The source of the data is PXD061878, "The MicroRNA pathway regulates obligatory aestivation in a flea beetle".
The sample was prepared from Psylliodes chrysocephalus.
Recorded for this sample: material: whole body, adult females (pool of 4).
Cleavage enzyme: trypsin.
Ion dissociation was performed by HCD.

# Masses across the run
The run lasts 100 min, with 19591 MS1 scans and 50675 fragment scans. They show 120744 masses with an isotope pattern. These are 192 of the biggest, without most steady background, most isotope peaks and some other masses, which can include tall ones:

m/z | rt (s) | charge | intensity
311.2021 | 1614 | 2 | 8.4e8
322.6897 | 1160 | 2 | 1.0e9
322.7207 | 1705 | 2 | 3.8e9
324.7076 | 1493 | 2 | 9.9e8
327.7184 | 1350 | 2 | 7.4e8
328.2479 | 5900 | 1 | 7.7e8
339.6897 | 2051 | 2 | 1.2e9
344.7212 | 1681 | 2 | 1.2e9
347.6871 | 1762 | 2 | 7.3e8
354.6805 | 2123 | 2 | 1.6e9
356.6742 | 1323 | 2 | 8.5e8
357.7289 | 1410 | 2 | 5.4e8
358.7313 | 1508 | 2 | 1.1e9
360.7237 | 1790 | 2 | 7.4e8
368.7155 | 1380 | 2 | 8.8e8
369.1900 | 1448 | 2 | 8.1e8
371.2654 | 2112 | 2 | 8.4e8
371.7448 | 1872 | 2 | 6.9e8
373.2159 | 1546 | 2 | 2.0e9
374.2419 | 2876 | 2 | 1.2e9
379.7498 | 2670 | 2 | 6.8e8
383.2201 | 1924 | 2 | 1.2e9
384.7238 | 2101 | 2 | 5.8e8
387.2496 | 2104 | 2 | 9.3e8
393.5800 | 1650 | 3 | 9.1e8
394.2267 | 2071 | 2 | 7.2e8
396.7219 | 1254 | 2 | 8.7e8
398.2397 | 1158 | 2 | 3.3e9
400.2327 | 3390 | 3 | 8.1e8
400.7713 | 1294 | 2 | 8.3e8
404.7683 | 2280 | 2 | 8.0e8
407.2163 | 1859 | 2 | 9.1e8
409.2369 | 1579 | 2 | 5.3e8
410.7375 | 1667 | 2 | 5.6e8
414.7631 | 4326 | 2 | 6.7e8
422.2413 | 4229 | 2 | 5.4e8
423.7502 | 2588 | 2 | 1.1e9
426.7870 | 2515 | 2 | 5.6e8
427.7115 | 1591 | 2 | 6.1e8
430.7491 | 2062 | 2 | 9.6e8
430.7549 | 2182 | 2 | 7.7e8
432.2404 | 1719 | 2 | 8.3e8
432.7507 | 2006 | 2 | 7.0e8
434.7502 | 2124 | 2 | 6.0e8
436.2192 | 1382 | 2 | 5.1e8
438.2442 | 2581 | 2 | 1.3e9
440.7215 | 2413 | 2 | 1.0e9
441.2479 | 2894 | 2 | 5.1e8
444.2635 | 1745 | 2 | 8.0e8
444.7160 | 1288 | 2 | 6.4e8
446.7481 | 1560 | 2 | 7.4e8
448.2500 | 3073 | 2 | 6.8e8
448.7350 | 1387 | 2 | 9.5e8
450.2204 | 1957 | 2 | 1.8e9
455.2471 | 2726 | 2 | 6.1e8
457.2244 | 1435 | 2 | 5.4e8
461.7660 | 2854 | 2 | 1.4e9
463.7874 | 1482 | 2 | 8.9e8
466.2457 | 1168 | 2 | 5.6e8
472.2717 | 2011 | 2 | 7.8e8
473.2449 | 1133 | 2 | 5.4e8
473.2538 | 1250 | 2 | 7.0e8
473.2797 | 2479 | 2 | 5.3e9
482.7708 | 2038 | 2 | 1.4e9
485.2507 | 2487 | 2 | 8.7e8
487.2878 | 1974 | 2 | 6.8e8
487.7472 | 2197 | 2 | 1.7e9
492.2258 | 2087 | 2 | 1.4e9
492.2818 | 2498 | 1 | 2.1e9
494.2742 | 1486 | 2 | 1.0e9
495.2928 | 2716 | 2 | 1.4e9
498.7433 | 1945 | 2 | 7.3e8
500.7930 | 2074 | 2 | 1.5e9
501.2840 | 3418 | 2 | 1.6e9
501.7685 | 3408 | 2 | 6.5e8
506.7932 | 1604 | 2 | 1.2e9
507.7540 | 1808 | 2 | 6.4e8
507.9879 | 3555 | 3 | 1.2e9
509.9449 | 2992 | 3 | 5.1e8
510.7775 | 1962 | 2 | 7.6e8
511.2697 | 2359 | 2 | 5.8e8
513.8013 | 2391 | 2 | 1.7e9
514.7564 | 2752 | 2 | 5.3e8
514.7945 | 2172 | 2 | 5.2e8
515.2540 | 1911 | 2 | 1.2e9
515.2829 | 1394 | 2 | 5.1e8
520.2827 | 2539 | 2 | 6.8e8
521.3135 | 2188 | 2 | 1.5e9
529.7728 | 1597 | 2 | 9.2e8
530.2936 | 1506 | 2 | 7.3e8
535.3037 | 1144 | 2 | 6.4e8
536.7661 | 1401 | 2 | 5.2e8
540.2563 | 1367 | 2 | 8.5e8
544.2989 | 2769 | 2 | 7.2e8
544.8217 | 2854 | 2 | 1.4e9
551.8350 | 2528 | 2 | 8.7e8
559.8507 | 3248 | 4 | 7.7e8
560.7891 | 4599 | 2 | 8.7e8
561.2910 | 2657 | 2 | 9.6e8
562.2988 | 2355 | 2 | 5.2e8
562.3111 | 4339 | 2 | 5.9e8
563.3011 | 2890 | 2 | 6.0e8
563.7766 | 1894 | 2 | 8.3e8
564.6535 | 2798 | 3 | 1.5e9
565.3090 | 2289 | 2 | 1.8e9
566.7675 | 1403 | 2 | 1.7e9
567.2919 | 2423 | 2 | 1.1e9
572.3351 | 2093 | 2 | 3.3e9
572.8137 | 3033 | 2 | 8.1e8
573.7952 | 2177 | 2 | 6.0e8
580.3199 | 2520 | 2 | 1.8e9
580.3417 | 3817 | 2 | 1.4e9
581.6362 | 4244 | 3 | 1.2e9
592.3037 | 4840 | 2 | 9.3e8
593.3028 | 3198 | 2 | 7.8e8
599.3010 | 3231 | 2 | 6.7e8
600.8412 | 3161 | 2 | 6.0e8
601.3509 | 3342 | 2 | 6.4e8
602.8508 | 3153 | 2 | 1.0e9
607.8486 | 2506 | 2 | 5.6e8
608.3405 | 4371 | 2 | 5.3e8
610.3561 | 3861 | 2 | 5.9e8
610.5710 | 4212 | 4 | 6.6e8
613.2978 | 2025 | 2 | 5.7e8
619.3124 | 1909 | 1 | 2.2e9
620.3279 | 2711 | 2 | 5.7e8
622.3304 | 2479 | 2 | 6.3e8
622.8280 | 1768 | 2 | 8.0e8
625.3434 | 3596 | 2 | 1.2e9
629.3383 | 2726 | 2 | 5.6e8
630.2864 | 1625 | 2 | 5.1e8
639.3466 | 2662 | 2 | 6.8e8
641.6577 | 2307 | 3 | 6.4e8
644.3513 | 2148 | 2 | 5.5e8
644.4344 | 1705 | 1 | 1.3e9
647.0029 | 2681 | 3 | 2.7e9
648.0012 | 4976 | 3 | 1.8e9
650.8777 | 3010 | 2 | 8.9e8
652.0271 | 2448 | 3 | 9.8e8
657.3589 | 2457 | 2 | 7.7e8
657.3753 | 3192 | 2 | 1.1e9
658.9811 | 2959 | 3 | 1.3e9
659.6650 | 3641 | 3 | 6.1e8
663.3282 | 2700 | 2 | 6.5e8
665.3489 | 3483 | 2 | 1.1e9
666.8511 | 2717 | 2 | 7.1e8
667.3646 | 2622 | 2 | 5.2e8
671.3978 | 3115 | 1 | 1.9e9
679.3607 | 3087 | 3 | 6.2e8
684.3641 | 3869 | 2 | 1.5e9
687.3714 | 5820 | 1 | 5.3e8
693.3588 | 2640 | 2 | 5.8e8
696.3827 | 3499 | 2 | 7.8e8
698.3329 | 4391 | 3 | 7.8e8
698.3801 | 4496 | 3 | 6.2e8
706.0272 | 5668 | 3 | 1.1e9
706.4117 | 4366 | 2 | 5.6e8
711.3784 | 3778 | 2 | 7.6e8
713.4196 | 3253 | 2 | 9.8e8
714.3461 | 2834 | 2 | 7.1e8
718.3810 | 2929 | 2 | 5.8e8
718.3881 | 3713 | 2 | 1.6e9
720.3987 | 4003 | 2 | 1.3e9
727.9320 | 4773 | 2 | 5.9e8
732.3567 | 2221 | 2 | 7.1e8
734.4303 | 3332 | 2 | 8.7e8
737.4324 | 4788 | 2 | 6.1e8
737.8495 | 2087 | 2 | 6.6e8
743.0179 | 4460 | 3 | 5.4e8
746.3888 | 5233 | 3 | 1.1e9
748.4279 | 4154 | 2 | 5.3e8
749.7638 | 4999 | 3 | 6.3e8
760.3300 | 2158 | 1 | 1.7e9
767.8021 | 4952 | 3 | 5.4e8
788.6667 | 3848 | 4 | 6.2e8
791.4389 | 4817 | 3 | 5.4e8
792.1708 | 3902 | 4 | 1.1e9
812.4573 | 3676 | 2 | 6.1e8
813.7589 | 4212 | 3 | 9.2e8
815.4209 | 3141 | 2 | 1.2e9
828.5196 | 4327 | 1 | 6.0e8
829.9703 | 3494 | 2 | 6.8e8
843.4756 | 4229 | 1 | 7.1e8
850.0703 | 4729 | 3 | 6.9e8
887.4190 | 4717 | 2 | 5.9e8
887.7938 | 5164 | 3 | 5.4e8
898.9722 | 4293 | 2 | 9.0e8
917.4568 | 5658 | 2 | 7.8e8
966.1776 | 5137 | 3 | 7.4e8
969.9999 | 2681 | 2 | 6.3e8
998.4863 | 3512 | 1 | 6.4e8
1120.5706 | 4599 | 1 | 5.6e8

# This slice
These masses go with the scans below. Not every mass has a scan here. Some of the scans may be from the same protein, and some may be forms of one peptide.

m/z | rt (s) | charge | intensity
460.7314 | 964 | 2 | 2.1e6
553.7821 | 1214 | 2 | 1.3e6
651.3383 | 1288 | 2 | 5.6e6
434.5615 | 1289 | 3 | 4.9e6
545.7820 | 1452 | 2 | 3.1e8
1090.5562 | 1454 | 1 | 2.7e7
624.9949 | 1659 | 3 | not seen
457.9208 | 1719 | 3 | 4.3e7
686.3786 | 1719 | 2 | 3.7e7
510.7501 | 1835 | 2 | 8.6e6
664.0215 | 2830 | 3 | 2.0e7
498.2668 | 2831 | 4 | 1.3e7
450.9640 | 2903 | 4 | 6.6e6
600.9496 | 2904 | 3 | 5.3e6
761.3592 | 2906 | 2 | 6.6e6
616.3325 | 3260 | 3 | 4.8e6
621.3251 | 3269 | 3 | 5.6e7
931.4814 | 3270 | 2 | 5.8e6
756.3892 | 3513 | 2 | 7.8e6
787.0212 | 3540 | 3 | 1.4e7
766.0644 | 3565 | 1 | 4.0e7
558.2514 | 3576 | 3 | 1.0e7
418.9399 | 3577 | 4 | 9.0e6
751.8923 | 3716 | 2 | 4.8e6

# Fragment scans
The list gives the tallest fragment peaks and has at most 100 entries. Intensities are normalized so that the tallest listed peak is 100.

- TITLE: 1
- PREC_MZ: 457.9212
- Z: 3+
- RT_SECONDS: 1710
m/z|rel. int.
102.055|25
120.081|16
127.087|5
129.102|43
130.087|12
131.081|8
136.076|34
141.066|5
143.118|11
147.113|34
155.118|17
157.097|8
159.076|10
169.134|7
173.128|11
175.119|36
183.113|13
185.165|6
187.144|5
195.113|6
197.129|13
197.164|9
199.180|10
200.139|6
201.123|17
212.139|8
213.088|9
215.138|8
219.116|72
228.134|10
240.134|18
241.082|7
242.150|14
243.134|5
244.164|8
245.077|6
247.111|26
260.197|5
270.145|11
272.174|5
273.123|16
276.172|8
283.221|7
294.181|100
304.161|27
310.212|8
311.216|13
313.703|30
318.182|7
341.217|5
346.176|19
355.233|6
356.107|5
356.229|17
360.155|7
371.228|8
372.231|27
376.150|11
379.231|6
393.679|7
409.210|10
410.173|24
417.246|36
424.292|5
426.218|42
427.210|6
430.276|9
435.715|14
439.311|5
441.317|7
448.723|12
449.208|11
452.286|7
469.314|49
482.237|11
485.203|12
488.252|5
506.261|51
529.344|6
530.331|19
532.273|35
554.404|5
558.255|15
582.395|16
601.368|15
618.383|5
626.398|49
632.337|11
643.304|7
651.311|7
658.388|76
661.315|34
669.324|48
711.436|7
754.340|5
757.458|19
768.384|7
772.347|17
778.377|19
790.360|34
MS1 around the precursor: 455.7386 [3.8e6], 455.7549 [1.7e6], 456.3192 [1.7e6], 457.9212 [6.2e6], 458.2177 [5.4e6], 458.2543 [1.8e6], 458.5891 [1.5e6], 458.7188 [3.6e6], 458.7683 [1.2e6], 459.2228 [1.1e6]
Peak annotations: 175.119 (y1) | 304.161 (y2) | 417.246 (y3) | 532.273 (y4) | 661.315 (y5) | 790.360 (y6) | 356.229 (b3) | 469.314 (b4) | 582.395 (b5) | 711.436 (b6) | 643.304 (y5-H2O) | 772.347 (y6-H2O) | 452.286 (b4-NH3) | 441.317 (a4) | 554.404 (a5) | 102.055 (Imm-E)
Interpretation: KVQLIEEDLER [0.99]
From: Tropomyosin (PSYICH_LOCUS13360, A0A9P0GL25)
Likely interfering peptide: M(+15.99)VYPDFK, 2+, precursor 458.22. Ions: 147.113 (y1) | 247.111 (b2) | 294.181 (y2) | 409.210 (y3) | 410.173 (b3) | 506.261 (y4) | 669.324 (y5)

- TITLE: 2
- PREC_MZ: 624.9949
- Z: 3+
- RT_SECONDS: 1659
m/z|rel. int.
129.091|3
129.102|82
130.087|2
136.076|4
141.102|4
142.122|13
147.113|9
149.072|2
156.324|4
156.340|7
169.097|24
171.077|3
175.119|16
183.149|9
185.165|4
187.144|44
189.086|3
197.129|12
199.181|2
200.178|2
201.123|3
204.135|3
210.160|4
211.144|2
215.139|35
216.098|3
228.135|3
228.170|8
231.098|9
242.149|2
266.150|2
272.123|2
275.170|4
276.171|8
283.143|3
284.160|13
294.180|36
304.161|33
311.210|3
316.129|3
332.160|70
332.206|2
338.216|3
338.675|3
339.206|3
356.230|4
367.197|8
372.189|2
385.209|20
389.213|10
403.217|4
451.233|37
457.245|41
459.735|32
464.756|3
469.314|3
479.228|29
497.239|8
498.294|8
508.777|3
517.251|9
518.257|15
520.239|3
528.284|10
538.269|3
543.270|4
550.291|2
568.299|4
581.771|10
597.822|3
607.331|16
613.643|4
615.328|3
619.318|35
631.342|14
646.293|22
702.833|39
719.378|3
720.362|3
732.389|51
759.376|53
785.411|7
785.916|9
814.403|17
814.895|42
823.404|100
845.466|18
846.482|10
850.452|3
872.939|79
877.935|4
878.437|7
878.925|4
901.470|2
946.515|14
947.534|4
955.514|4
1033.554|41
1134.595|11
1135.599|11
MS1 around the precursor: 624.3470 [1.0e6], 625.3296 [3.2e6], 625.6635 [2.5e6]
Against scan 1, the neutral mass is about 501.22 Da heavier. The peaks in common include scan 1's b3, b4, y1 and y2.
Peak annotations: 175.119 (y1) | 304.161 (y2) | 520.239 (y4) | 338.675 (y5++) | 459.735 (y7++) | 517.251 (y8++) | 581.771 (y9++) | 646.293 (y10++) | 702.833 (y11++) | 759.376 (y12++) | 823.404 (y13++) | 872.939 (y14++) | 228.170 (b2) | 356.230 (b3) | 469.314 (b4) | 955.514 (b8) | 785.411 (b13++) | 814.403 (y13-H2O++) | 814.895 (y13-NH3++) | 210.160 (b2-H2O) | 211.144 (b2-NH3) | 338.216 (b3-H2O) | 339.206 (b3-NH3) | 200.178 (a2) | 619.318 (precursor-NH3+++) | 785.916 (b13++ M+1)
Interpretation: KVQLIEEDLERSEER [0.99]
From: Tropomyosin (PSYICH_LOCUS13360, A0A9P0GL25)

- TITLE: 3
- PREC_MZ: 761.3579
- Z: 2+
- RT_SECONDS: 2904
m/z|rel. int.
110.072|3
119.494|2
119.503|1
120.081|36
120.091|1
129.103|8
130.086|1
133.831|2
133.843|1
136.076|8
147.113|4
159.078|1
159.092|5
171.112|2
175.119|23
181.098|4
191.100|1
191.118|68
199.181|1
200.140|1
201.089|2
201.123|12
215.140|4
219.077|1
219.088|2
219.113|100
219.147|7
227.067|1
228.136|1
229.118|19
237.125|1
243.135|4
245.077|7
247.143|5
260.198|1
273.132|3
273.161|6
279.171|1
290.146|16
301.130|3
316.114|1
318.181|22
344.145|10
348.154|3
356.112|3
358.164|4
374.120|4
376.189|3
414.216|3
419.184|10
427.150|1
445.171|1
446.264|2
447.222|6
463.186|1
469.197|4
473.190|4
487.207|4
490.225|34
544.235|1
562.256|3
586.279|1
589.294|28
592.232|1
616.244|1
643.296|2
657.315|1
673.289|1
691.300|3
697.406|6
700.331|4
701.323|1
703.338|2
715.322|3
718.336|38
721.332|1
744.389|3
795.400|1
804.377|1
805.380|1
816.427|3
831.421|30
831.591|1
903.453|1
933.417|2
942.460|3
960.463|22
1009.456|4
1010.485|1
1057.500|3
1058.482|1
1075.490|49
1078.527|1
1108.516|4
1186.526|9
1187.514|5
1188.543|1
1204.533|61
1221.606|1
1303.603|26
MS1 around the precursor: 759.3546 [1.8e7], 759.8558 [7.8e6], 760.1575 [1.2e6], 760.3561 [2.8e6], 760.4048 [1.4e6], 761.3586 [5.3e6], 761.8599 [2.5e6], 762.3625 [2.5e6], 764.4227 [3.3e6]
Peak annotations: 175.119 (y1) | 290.146 (y2) | 490.225 (y4) | 589.294 (y5) | 718.336 (y6) | 831.421 (y7) | 960.463 (y8) | 1075.490 (y9) | 1204.533 (y10) | 1303.603 (y11) | 219.113 (b2) | 318.181 (b3) | 447.222 (b4) | 562.256 (b5) | 691.300 (b6) | 804.377 (b7) | 933.417 (b8) | 700.331 (y6-H2O) | 942.460 (y8-H2O) | 1186.526 (y10-H2O) | 1187.514 (y10-NH3) | 643.296 (y11-H2O++) | 544.235 (b5-H2O) | 673.289 (b6-H2O) | 191.118 (a2) | 171.112 (internal VA) | 201.089 (internal AE) | 201.123 (internal VE-CO) | 215.140 (internal EL-CO) | 219.147 (internal FV-CO) | 227.067 (internal ED-H2O) | 229.118 (internal VE) | 243.135 (internal EL) | 245.077 (internal ED) | 247.143 (internal FV) | 316.114 (internal AED) | 344.145 (internal VED) | 374.120 (internal EDE) | 376.189 (internal FVE) | 473.190 (internal VEDE) | 487.207 (internal EDEL) | 120.081 (Imm-F) | 805.380 (b7 M+1)
Interpretation: AFVEDELEVAEDR [0.99]
From: Tropomyosin (PSYICH_LOCUS13360, A0A9P0GL25)

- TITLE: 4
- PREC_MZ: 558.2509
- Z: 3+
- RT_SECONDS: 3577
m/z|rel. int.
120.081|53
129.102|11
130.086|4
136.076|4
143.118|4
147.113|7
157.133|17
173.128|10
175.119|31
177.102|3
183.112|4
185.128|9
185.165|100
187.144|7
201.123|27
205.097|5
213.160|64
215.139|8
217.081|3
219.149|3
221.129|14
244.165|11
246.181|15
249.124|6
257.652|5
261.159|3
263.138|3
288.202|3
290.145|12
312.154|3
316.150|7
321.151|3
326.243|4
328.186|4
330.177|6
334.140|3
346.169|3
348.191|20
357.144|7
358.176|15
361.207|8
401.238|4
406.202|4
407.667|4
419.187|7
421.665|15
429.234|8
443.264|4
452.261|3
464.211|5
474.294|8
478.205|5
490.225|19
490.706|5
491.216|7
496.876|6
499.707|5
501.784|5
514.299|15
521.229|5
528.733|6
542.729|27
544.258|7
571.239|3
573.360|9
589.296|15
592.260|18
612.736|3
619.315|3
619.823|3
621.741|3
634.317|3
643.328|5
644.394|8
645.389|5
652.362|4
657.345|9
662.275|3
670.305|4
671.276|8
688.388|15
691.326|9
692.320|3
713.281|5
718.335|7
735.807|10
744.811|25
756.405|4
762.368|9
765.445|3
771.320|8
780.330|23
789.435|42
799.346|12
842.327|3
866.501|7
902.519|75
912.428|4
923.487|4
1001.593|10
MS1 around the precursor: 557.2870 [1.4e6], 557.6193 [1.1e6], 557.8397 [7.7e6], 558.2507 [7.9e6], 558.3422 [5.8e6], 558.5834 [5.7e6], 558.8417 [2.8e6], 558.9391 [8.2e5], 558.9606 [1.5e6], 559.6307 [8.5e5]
Compared with scan 3, the neutral mass is about 151.03 Da heavier. Shared peaks include that scan's y1, y2, y4, y5 and y6. Shifted by that mass: scan 3's b5 to 713.281 (b6 here), b6 to 842.327 (b7 here).
Peak annotations: 175.119 (y1) | 290.145 (y2) | 419.187 (y3) | 490.225 (y4) | 589.296 (y5) | 718.335 (y6) | 621.741 (y10++) | 671.276 (y11++) | 744.811 (y12++) | 496.876 (y12+++) | 780.330 (y13++) | 185.128 (b2) | 713.281 (b6) | 842.327 (b7) | 612.736 (y10-H2O++) | 662.275 (y11-H2O++) | 735.807 (y12-H2O++) | 771.320 (y13-H2O++) | 157.133 (a2) | 120.081 (Imm-F)
Interpretation: LAFVEDELEVAEDR + a calcium ion in place of two protons (+37.947 Da) (site open) [0.90]
From: Tropomyosin (PSYICH_LOCUS13360, A0A9P0GL25)

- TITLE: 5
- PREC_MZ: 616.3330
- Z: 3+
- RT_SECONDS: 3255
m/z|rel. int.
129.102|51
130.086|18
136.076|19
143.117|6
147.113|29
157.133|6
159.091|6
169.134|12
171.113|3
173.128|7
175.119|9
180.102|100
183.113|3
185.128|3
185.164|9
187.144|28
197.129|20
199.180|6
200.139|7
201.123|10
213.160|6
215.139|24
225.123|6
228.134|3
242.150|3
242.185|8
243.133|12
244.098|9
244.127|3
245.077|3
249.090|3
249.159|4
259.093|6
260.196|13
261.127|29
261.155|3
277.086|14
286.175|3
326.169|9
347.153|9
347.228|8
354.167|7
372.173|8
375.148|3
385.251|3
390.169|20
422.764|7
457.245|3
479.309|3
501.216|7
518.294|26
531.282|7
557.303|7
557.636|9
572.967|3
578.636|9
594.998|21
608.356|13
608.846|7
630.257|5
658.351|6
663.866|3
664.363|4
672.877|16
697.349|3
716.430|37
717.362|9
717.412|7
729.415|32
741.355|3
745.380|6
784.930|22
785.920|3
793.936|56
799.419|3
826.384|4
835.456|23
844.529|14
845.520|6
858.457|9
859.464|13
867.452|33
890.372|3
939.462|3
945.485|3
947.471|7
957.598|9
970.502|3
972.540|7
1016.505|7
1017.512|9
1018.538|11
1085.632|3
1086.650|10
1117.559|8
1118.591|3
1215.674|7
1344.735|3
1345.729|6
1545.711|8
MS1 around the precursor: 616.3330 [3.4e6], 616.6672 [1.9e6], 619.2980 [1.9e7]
Peak annotations: 147.113 (y1) | 260.196 (y2) | 347.228 (y3) | 518.294 (y5) | 716.430 (y7) | 844.529 (y8) | 422.764 (y8++) | 957.598 (y9) | 479.309 (y9++) | 1086.650 (y10) | 608.356 (y11++) | 1344.735 (y12) | 672.877 (y12++) | 729.415 (y13++) | 793.936 (y14++) | 867.452 (y15++) | 578.636 (y15+++) | 261.127 (b2) | 390.169 (b3) | 890.372 (b7) | 129.102 (y1-H2O) | 130.086 (y1-NH3) | 242.185 (y2-H2O) | 663.866 (y12-H2O++) | 664.363 (y12-NH3++) | 784.930 (y14-H2O++) | 835.456 (y15-CH4SO++) | 858.457 (y15-H2O++) | 197.129 (b2-CH4SO) | 326.169 (b3-CH4SO) | 826.384 (b7-CH4SO) | 939.462 (b8-CH4SO) | 594.998 (precursor-CH4SO+++) | 354.167 (internal ELE-H2O) | 372.173 (internal ELE) | 501.216 (internal ELEE)
Interpretation: IM(+15.99)ELEEELKVVGNSLK [0.99]
From: Tropomyosin (PSYICH_LOCUS13360, A0A9P0GL25)

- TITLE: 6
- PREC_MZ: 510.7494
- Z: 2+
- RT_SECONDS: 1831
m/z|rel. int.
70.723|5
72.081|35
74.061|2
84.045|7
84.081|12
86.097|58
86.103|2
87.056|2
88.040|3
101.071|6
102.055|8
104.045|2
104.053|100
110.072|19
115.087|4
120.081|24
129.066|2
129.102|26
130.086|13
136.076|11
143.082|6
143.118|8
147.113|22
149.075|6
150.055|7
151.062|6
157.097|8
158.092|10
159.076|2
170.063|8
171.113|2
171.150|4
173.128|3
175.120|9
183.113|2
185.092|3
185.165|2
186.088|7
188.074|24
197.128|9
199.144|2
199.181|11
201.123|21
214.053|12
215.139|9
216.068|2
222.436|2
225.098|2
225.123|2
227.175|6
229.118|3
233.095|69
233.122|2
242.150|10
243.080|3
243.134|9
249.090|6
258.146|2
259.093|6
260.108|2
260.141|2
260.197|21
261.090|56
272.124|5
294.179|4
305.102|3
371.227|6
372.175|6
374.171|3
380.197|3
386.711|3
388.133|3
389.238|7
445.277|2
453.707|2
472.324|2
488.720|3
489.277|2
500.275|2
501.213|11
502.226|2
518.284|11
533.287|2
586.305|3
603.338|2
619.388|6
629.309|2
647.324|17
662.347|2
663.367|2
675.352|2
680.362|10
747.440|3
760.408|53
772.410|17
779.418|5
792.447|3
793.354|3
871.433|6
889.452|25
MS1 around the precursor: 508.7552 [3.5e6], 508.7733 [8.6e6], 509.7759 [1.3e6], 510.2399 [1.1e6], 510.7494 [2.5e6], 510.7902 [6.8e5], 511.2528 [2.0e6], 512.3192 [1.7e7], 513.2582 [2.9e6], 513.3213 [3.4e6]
Peak annotations: 147.113 (y1) | 260.197 (y2) | 389.238 (y3) | 518.284 (y4) | 647.324 (y5) | 760.408 (y6) | 889.452 (y7) | 261.090 (b2) | 374.171 (b3) | 129.102 (y1-H2O) | 130.086 (y1-NH3) | 371.227 (y3-H2O) | 500.275 (y4-H2O) | 629.309 (y5-H2O) | 871.433 (y7-H2O) | 243.080 (b2-H2O) | 233.095 (a2) | 215.139 (internal EL-CO) | 225.123 (internal EL-H2O) | 243.134 (internal EL) | 259.093 (internal EE) | 372.175 (internal ELE) | 388.133 (internal EEE) | 84.045 (Imm-E-H2O) | 84.081 (Imm-K-NH3) | 86.097 (Imm-L/I) | 102.055 (Imm-E) | 104.053 (Imm-M)
Interpretation: MELEEELK [0.90] or MEIEEELK [0.10]
These differ only by I and L, which have the same mass.
From: Tropomyosin (PSYICH_LOCUS13360, A0A9P0GL25)

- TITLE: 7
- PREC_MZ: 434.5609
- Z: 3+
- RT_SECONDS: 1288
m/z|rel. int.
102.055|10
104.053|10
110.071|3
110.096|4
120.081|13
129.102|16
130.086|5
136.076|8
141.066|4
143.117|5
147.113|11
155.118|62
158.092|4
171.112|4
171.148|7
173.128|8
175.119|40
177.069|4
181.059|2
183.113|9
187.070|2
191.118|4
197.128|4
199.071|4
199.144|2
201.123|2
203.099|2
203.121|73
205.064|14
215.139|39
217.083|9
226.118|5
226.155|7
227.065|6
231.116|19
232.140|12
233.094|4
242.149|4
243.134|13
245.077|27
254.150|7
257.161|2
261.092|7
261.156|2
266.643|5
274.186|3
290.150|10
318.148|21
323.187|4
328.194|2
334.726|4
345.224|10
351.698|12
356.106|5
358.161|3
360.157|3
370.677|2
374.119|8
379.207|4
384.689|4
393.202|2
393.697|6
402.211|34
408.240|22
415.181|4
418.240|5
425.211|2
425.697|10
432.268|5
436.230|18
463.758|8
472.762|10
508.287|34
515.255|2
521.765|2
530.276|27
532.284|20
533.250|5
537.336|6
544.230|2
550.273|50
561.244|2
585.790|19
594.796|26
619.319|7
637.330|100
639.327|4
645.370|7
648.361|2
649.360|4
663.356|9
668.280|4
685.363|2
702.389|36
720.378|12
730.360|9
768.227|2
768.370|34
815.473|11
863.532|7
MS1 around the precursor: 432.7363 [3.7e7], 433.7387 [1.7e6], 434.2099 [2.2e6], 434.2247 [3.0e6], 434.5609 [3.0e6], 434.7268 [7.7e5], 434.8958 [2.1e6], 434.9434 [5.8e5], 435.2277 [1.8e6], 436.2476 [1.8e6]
Peak annotations: 175.119 (y1) | 418.240 (y3) | 532.284 (y4) | 266.643 (y4++) | 645.370 (y5) | 323.187 (y5++) | 702.389 (y6) | 351.698 (y6++) | 815.473 (y7) | 408.240 (y7++) | 472.762 (y8++) | 530.276 (y9++) | 594.796 (y10++) | 243.134 (b2) | 358.161 (b3) | 158.092 (y1-NH3) | 515.255 (y4-NH3) | 685.363 (y6-NH3) | 463.758 (y8-H2O++) | 521.765 (y9-NH3++) | 585.790 (y10-H2O++) | 215.139 (a2) | 356.106 (internal EDE-H2O) | 374.119 (internal EDE) | 415.181 (internal DELG) | 102.055 (Imm-E)
Interpretation: LEDELGINKDR [0.99]
From: Tropomyosin (PSYICH_LOCUS13360, A0A9P0GL25)
Likely interfering peptide: VMEYAVR, 2+, precursor 434.22. Ions: 231.116 (b2) | 274.186 (y2) | 345.224 (y3) | 360.157 (b3) | 508.287 (y4) | 637.330 (y5) | 768.370 (y6)

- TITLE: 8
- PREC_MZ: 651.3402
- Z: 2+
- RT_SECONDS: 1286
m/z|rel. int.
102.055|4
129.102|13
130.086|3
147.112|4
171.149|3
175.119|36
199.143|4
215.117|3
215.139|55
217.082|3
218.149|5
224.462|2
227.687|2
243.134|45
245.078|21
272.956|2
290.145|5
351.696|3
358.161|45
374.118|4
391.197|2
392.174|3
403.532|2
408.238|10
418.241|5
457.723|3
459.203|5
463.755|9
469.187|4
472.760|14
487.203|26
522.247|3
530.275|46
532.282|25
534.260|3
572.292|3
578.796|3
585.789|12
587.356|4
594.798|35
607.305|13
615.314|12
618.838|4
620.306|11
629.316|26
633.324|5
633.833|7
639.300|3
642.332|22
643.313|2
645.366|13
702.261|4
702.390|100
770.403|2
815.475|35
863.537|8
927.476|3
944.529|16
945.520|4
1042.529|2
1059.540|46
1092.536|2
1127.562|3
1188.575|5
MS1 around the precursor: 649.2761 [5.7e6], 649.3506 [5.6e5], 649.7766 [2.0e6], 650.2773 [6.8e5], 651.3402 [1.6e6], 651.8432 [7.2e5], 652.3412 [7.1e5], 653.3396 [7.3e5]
Same neutral mass as scan 7, in a different charge state and at about the same time. The peaks in common include that scan's y5, y6, y6++, y7, y7++, y8++, y9++ and y10++.
Peak annotations: 175.119 (y1) | 290.145 (y2) | 418.241 (y3) | 532.282 (y4) | 645.366 (y5) | 702.390 (y6) | 351.696 (y6++) | 815.475 (y7) | 408.238 (y7++) | 944.529 (y8) | 472.760 (y8++) | 1059.540 (y9) | 530.275 (y9++) | 1188.575 (y10) | 594.798 (y10++) | 243.134 (b2) | 358.161 (b3) | 487.203 (b4) | 770.403 (b7) | 1127.562 (b10) | 927.476 (y8-NH3) | 463.755 (y8-H2O++) | 1042.529 (y9-NH3) | 585.789 (y10-H2O++) | 469.187 (b4-H2O) | 639.300 (b6-H2O) | 215.139 (a2) | 642.332 (precursor-H2O++) | 217.082 (internal ED-CO) | 245.078 (internal ED) | 374.118 (internal EDE) | 102.055 (Imm-E)
Interpretation: LEDELGINKDR [0.99]
From: Tropomyosin (PSYICH_LOCUS13360, A0A9P0GL25)

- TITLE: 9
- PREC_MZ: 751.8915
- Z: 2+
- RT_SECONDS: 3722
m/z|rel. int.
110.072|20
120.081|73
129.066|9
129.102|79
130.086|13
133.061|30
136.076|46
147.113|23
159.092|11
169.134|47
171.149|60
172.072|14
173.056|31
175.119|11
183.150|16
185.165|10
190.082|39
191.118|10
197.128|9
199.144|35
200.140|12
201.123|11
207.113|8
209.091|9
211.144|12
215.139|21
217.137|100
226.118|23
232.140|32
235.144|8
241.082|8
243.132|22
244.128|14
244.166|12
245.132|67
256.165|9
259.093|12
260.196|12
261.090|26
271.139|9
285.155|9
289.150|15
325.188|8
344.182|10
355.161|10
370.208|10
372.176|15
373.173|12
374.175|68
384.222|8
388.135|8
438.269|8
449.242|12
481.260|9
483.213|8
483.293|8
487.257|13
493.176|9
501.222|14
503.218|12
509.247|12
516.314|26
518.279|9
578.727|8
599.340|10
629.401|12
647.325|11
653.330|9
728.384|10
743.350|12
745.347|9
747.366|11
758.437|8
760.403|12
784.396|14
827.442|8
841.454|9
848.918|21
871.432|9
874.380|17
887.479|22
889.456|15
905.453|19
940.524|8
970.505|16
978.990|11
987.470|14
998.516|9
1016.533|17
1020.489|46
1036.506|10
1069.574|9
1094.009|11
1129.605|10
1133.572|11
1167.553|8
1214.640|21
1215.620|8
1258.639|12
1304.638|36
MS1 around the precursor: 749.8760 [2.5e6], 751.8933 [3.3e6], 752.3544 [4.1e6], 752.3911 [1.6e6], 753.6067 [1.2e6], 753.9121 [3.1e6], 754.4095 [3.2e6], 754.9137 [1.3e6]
Peak annotations: 133.061 (y1) | 190.082 (y2) | 289.150 (y3) | 516.314 (y5) | 629.401 (y6) | 758.437 (y7) | 887.479 (y8) | 1016.533 (y9) | 1129.605 (y10) | 1258.639 (y11) | 245.132 (b2) | 374.175 (b3) | 487.257 (b4) | 745.347 (b6) | 874.380 (b7) | 987.470 (b8) | 1214.640 (b10) | 172.072 (y2-H2O) | 173.056 (y2-NH3) | 271.139 (y3-H2O) | 370.208 (y4-H2O) | 998.516 (y9-H2O) | 217.137 (a2) | 256.165 (internal VVG) | 372.176 (internal ELE) | 388.135 (internal EEE) | 501.222 (internal ELEE) | 503.218 (internal MELE)
Interpretation: IMELEEELKVVGN [0.99]
From: Tropomyosin (PSYICH_LOCUS13360, A0A9P0GL25)

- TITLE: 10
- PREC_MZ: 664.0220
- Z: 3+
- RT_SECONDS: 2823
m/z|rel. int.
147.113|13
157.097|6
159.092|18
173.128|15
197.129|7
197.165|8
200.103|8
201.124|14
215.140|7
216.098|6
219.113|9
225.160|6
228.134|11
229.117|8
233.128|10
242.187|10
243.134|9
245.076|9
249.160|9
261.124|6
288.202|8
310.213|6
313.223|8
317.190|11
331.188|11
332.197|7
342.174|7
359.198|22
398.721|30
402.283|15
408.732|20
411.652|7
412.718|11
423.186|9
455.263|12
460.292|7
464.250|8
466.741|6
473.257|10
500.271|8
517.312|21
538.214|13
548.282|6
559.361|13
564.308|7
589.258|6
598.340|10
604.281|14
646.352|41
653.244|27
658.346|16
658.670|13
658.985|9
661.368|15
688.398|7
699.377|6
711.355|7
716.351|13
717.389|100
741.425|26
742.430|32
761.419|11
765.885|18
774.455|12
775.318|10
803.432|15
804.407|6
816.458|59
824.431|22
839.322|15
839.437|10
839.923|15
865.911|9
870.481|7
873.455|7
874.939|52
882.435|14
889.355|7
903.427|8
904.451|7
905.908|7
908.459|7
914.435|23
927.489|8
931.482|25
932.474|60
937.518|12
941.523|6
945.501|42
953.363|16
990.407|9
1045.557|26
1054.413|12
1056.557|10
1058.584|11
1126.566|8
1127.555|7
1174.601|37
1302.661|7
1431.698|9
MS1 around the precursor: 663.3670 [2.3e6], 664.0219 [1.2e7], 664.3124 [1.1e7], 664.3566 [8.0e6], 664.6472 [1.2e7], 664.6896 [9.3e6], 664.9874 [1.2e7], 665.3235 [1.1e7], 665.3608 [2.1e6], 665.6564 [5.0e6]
Peak annotations: 147.113 (y1) | 402.283 (y3) | 517.312 (y4) | 646.352 (y5) | 717.389 (y6) | 359.198 (y6++) | 816.458 (y7) | 408.732 (y7++) | 945.501 (y8) | 473.257 (y8++) | 1058.584 (y9) | 1302.661 (y11) | 1431.698 (y12) | 716.351 (y12++) | 765.885 (y13++) | 874.939 (y15++) | 931.482 (y16++) | 242.187 (b2) | 313.223 (b3) | 460.292 (b4) | 559.361 (b5) | 688.398 (b6) | 803.432 (b7) | 932.474 (b8) | 466.741 (b8++) | 1045.557 (b9) | 1174.601 (b10) | 699.377 (y6-H2O) | 927.489 (y8-H2O) | 464.250 (y8-H2O++) | 225.160 (b2-NH3) | 658.346 (precursor-NH3+++) | 201.124 (internal VE-CO) | 215.140 (internal EL-CO) | 219.113 (internal AF) | 229.117 (internal VE) | 243.134 (internal EL) | 245.076 (internal ED) | 332.197 (internal LAF)
Interpretation: KLAFVEDELEVAEDRVK [0.99]
From: Tropomyosin (PSYICH_LOCUS13360, A0A9P0GL25)

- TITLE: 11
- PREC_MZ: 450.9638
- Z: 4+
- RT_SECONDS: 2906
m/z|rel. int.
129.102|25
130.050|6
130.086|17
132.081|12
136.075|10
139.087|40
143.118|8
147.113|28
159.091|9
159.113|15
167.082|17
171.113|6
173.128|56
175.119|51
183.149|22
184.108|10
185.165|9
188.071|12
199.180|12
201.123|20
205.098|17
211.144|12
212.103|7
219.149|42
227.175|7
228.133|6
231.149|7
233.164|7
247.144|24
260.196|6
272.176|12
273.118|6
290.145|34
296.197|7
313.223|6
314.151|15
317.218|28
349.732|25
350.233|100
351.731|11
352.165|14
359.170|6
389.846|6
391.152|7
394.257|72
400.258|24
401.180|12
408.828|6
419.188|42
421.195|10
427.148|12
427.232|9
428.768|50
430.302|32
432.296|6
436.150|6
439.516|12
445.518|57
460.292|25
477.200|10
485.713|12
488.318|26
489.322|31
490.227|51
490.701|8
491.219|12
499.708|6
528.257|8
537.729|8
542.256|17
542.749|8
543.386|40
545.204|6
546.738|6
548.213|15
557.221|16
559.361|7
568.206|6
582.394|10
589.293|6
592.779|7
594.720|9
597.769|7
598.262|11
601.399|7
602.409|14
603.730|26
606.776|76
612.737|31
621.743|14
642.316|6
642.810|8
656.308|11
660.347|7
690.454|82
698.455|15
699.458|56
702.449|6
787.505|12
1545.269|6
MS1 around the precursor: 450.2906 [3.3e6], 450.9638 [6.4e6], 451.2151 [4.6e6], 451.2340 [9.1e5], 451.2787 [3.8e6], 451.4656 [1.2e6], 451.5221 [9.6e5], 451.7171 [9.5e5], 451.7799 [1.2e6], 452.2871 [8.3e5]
Relative to scan 4, the neutral mass is about 128.10 Da heavier. Shared peaks include scan 4's y1, y2, y3, y4, y5 and y10++. Moved by the same mass: that scan's b2 to 313.223 (b3 here).
Peak annotations: 175.119 (y1) | 290.145 (y2) | 419.188 (y3) | 490.227 (y4) | 589.293 (y5) | 557.221 (y9++) | 621.743 (y10++) | 313.223 (b3) | 460.292 (b4) | 559.361 (b5) | 421.195 (b7++) | 485.713 (b8++) | 542.256 (b9++) | 606.776 (b10++) | 656.308 (b11++) | 273.118 (y2-NH3) | 401.180 (y3-H2O) | 548.213 (y9-H2O++) | 612.737 (y10-H2O++) | 296.197 (b3-NH3) | 477.200 (b8-NH3++) | 597.769 (b10-H2O++) | 598.262 (b10-NH3++) | 432.296 (a4)
Interpretation: KLAFVEDELEVAEDR, carrying a calcium ion in place of two protons (+37.947 Da) at an undetermined site [0.90]
From: Tropomyosin (PSYICH_LOCUS13360, A0A9P0GL25)

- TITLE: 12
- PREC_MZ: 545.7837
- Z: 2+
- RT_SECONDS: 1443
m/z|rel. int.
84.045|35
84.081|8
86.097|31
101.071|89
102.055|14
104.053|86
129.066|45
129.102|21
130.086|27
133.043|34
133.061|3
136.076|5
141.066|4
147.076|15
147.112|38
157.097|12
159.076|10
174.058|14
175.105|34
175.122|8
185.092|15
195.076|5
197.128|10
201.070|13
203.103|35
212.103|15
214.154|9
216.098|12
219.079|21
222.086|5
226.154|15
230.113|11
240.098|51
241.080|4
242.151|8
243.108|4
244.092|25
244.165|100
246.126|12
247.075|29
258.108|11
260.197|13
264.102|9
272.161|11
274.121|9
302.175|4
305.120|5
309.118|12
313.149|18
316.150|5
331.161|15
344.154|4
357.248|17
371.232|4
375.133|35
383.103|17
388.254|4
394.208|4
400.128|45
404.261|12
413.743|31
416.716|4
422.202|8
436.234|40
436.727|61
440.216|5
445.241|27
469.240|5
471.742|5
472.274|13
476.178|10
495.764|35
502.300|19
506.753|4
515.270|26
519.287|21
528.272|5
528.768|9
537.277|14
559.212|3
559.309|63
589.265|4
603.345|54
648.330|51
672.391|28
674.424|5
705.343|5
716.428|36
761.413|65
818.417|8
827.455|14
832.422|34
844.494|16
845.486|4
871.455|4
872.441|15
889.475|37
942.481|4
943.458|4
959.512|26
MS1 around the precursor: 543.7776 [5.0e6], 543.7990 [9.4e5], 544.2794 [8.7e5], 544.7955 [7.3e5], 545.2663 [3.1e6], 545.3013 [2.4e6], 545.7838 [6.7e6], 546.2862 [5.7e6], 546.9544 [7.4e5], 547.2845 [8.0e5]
Peak annotations: 147.112 (y1) | 260.197 (y2) | 388.254 (y3) | 502.300 (y4) | 603.345 (y5) | 302.175 (y5++) | 716.428 (y6) | 844.494 (y7) | 959.512 (y8) | 247.075 (b2) | 375.133 (b3) | 589.265 (b5) | 129.102 (y1-H2O) | 130.086 (y1-NH3) | 371.232 (y3-NH3) | 827.455 (y7-NH3) | 413.743 (y7-H2O++) | 942.481 (y8-NH3) | 471.742 (y8-NH3++) | 219.079 (a2) | 344.154 (internal TNQ) | 84.045 (Imm-Q-NH3) | 84.081 (Imm-K-NH3) | 86.097 (Imm-L/I) | 101.071 (Imm-Q) | 104.053 (Imm-M)
Interpretation: MDQLTNQLK [0.99]
From: Tropomyosin (PSYICH_LOCUS13360, A0A9P0GL25)
Likely interfering peptide: EQC(+57.02)LSDLPK, 2+, precursor 545.27. Ions: 244.165 (y2) | 258.108 (b2) | 357.248 (y3) | 472.274 (y4) | 559.309 (y5) | 672.391 (y6) | 832.422 (y7)

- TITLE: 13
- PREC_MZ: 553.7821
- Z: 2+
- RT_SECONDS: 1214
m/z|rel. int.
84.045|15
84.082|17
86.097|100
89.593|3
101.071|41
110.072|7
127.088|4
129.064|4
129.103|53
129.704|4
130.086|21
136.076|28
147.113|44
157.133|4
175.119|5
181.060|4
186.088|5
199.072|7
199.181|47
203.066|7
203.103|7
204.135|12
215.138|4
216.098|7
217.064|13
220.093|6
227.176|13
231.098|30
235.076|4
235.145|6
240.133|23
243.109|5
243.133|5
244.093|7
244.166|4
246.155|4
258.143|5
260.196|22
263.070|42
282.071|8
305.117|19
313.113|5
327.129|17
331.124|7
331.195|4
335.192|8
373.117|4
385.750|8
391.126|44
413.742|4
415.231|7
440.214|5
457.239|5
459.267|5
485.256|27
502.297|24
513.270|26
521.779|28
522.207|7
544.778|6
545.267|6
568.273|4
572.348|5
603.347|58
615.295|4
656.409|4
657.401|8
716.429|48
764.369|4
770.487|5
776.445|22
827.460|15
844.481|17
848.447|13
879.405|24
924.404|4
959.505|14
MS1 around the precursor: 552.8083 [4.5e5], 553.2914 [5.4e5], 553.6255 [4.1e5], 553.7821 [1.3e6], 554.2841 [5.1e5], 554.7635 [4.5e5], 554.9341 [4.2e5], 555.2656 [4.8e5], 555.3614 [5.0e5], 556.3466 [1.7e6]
Compared with scan 12, this peptide measures about 16.00 Da heavier. Recurring here: scan 12's y1, y2, y4, y5, y6, y7 and y8. Moved by the same mass: scan 12's b2 to 263.070, b3 to 391.126.
Peak annotations: 147.113 (y1) | 260.196 (y2) | 502.297 (y4) | 603.347 (y5) | 716.429 (y6) | 844.481 (y7) | 959.505 (y8) | 263.070 (b2) | 391.126 (b3) | 129.103 (y1-H2O) | 130.086 (y1-NH3) | 827.460 (y7-NH3) | 413.742 (y7-H2O++) | 199.072 (b2-CH4SO) | 327.129 (b3-CH4SO) | 373.117 (b3-H2O) | 440.214 (b4-CH4SO) | 235.076 (a2) | 521.779 (precursor-CH4SO++) | 544.778 (precursor-H2O++) | 545.267 (precursor-NH3++) | 215.138 (internal LT) | 216.098 (internal TN) | 243.109 (internal NQ) | 244.093 (internal DQ) | 457.239 (internal QLTN) | 84.045 (Imm-Q-NH3) | 84.082 (Imm-K-NH3) | 86.097 (Imm-L/I) | 101.071 (Imm-Q)
Interpretation: M(+15.99)DQLTNQLK [0.99]
From: Tropomyosin (PSYICH_LOCUS13360, A0A9P0GL25)

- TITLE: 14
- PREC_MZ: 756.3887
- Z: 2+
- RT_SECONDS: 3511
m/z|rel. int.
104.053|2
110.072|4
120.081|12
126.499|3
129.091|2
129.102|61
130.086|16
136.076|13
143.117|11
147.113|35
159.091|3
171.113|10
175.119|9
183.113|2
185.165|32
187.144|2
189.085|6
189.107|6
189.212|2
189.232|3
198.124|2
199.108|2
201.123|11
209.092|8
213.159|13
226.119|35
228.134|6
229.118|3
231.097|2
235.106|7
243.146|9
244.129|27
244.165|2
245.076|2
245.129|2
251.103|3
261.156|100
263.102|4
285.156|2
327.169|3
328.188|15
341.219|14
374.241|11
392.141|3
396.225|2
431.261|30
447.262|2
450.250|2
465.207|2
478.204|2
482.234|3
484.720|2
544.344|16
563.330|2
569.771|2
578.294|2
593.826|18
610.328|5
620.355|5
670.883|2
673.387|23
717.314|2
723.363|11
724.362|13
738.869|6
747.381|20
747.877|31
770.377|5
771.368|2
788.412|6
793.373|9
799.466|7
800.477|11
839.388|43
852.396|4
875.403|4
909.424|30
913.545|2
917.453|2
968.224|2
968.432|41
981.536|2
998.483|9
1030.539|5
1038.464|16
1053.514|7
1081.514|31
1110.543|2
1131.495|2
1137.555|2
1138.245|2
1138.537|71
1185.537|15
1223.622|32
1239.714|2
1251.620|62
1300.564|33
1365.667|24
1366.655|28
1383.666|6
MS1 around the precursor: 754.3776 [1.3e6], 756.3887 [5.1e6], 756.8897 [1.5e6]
Peak annotations: 147.113 (y1) | 261.156 (y2) | 374.241 (y3) | 431.261 (y4) | 544.344 (y5) | 673.387 (y6) | 788.412 (y7) | 917.453 (y8) | 1030.539 (y9) | 593.826 (y10++) | 229.118 (b2) | 482.234 (b4) | 724.362 (b6) | 839.388 (b7) | 968.432 (b8) | 484.720 (b8++) | 1081.514 (b9) | 1138.537 (b10) | 569.771 (b10++) | 1251.620 (b11) | 1365.667 (b12) | 129.102 (y1-H2O) | 130.086 (y1-NH3) | 243.146 (y2-H2O) | 244.129 (y2-NH3) | 465.207 (b4-NH3) | 578.294 (b5-NH3) | 201.123 (a2) | 1053.514 (a9) | 1110.543 (a10) | 1223.622 (a11) | 747.381 (precursor-H2O++) | 747.877 (precursor-NH3++) | 143.117 (internal LG-CO) | 171.113 (internal LG) | 228.134 (internal IN) | 245.076 (internal ED) | 285.156 (internal GIN)
Interpretation: EVD(-18.01)RLEDELGINK [0.85]
From: Tropomyosin (PSYICH_LOCUS13360, A0A9P0GL25)

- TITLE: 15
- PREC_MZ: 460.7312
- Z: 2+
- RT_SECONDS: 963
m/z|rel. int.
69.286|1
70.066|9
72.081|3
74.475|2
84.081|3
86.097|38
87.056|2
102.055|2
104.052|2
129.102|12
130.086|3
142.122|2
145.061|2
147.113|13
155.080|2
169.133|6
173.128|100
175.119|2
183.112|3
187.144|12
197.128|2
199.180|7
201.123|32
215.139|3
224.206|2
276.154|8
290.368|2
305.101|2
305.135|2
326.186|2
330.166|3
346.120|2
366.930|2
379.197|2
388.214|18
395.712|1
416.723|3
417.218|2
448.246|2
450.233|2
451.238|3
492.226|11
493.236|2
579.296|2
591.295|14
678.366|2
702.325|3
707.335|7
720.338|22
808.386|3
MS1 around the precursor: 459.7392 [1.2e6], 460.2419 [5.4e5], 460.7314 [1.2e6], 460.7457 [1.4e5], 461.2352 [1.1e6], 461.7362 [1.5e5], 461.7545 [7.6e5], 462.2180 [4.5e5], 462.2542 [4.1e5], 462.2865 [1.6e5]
Peak annotations: 147.113 (y1) | 276.154 (y2) | 492.226 (y4) | 591.295 (y5) | 720.338 (y6) | 417.218 (y7++) | 201.123 (b2) | 330.166 (b3) | 129.102 (y1-H2O) | 130.086 (y1-NH3) | 702.325 (y6-H2O) | 183.112 (b2-H2O) | 173.128 (a2) | 72.081 (Imm-V) | 84.081 (Imm-K-NH3) | 86.097 (Imm-L/I) | 102.055 (Imm-E)
Interpretation: SLEVSEEK [0.90]
From: Tropomyosin (PSYICH_LOCUS13360, A0A9P0GL25)

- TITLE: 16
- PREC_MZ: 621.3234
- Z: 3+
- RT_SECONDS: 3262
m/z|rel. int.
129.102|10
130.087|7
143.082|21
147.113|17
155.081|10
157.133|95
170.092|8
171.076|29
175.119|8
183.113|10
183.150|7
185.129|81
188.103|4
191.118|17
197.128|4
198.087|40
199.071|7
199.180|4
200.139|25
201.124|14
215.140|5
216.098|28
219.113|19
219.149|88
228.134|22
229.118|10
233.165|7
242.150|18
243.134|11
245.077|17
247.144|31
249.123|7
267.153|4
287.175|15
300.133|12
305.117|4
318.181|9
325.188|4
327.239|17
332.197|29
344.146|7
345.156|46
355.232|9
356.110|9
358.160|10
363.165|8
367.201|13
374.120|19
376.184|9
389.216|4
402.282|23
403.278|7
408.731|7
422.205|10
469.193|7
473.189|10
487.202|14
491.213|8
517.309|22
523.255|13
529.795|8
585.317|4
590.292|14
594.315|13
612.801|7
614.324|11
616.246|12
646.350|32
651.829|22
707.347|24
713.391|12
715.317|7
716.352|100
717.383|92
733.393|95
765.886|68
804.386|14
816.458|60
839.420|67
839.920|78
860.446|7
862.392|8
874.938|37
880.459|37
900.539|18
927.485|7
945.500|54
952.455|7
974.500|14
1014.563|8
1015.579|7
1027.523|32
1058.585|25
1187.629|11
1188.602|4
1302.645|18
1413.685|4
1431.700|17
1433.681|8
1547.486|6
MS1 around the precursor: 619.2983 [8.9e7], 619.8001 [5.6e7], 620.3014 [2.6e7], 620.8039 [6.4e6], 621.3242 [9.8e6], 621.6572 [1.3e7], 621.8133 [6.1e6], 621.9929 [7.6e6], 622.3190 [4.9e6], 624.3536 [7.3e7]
Against scan 10, the neutral mass is about 128.10 Da lighter. Recurring here: scan 10's y7++, y8, y9, y11, y12, y12++, y13++ and y15++. Moved by the same mass: scan 10's b3 to 185.129 (b2 here), b4 to 332.197 (b3 here).
Peak annotations: 147.113 (y1) | 402.282 (y3) | 517.309 (y4) | 646.350 (y5) | 717.383 (y6) | 816.458 (y7) | 408.731 (y7++) | 945.500 (y8) | 1058.585 (y9) | 529.795 (y9++) | 1187.629 (y10) | 594.315 (y10++) | 1302.645 (y11) | 651.829 (y11++) | 1431.700 (y12) | 716.352 (y12++) | 765.886 (y13++) | 839.420 (y14++) | 874.938 (y15++) | 185.129 (b2) | 332.197 (b3) | 129.102 (y1-H2O) | 130.087 (y1-NH3) | 927.485 (y8-H2O) | 585.317 (y10-H2O++) | 1413.685 (y12-H2O) | 707.347 (y12-H2O++) | 157.133 (a2) | 191.118 (internal AF-CO) | 201.124 (internal VE-CO) | 215.140 (internal EL-CO) | 219.113 (internal AF) | 219.149 (internal FV-CO) | 229.118 (internal VE) | 243.134 (internal EL) | 245.077 (internal ED) | 247.144 (internal FV) | 318.181 (internal AFV) | 344.146 (internal VED) | 356.110 (internal EDE-H2O) | 358.160 (internal DEL) | 374.120 (internal EDE) | 376.184 (internal FVE) | 473.189 (internal VEDE) | 487.202 (internal EDEL) | 491.213 (internal FVED) | 839.920 (y14++ M+1)
Interpretation: LAFVEDELEVAEDRVK [0.99]
From: Tropomyosin (PSYICH_LOCUS13360, A0A9P0GL25)

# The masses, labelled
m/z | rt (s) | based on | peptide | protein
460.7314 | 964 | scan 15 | SLEVSEEK | Tropomyosin (A0A9P0GL25)
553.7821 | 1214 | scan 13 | M(+15.99)DQLTNQLK | Tropomyosin (A0A9P0GL25)
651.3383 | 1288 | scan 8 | LEDELGINKDR | Tropomyosin (A0A9P0GL25)
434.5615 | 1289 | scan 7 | LEDELGINKDR | Tropomyosin (A0A9P0GL25)
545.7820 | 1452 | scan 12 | MDQLTNQLK | Tropomyosin (A0A9P0GL25)
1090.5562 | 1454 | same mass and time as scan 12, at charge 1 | MDQLTNQLK | Tropomyosin (A0A9P0GL25)
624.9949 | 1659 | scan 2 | KVQLIEEDLERSEER | Tropomyosin (A0A9P0GL25)
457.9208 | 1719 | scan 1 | KVQLIEEDLER | Tropomyosin (A0A9P0GL25)
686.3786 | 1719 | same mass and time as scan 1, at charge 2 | KVQLIEEDLER | Tropomyosin (A0A9P0GL25)
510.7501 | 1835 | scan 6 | MELEEELK | Tropomyosin (A0A9P0GL25)
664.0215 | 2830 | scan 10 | KLAFVEDELEVAEDRVK | Tropomyosin (A0A9P0GL25)
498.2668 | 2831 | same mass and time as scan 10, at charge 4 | KLAFVEDELEVAEDRVK | Tropomyosin (A0A9P0GL25)
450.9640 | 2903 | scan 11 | KLAFVEDELEVAEDR and a calcium ion in place of two protons (+37.947 Da), position not fixed by the fragments | Tropomyosin (A0A9P0GL25)
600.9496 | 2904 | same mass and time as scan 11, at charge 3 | KLAFVEDELEVAEDR plus a calcium ion in place of two protons (+37.947 Da), site not determined | Tropomyosin (A0A9P0GL25)
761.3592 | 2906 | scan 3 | AFVEDELEVAEDR | Tropomyosin (A0A9P0GL25)
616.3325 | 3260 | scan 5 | IM(+15.99)ELEEELKVVGNSLK | Tropomyosin (A0A9P0GL25)
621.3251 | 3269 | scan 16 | LAFVEDELEVAEDRVK | Tropomyosin (A0A9P0GL25)
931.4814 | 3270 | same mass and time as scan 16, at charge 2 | LAFVEDELEVAEDRVK | Tropomyosin (A0A9P0GL25)
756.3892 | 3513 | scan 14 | EVD(-18.01)RLEDELGINK | Tropomyosin (A0A9P0GL25)
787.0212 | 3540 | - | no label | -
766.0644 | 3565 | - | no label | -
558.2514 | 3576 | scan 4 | LAFVEDELEVAEDR with a calcium ion in place of two protons (+37.947 Da); the site is not settled | Tropomyosin (A0A9P0GL25)
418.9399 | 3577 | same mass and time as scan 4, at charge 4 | LAFVEDELEVAEDR and a calcium ion in place of two protons (+37.947 Da), position not fixed by the fragments | Tropomyosin (A0A9P0GL25)
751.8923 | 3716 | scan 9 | IMELEEELKVVGN | Tropomyosin (A0A9P0GL25)

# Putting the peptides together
- Scans 1, 2, 3, 4, 5, 6, 7, 8, 9, 10, 11, 12, 13, 14, 15 and 16: 14 peptides of Tropomyosin (PSYICH_LOCUS13360, A0A9P0GL25). These scans cover residues 91-105, 141-149, 168-184, 190-213 and 252-266 of its 284 residues.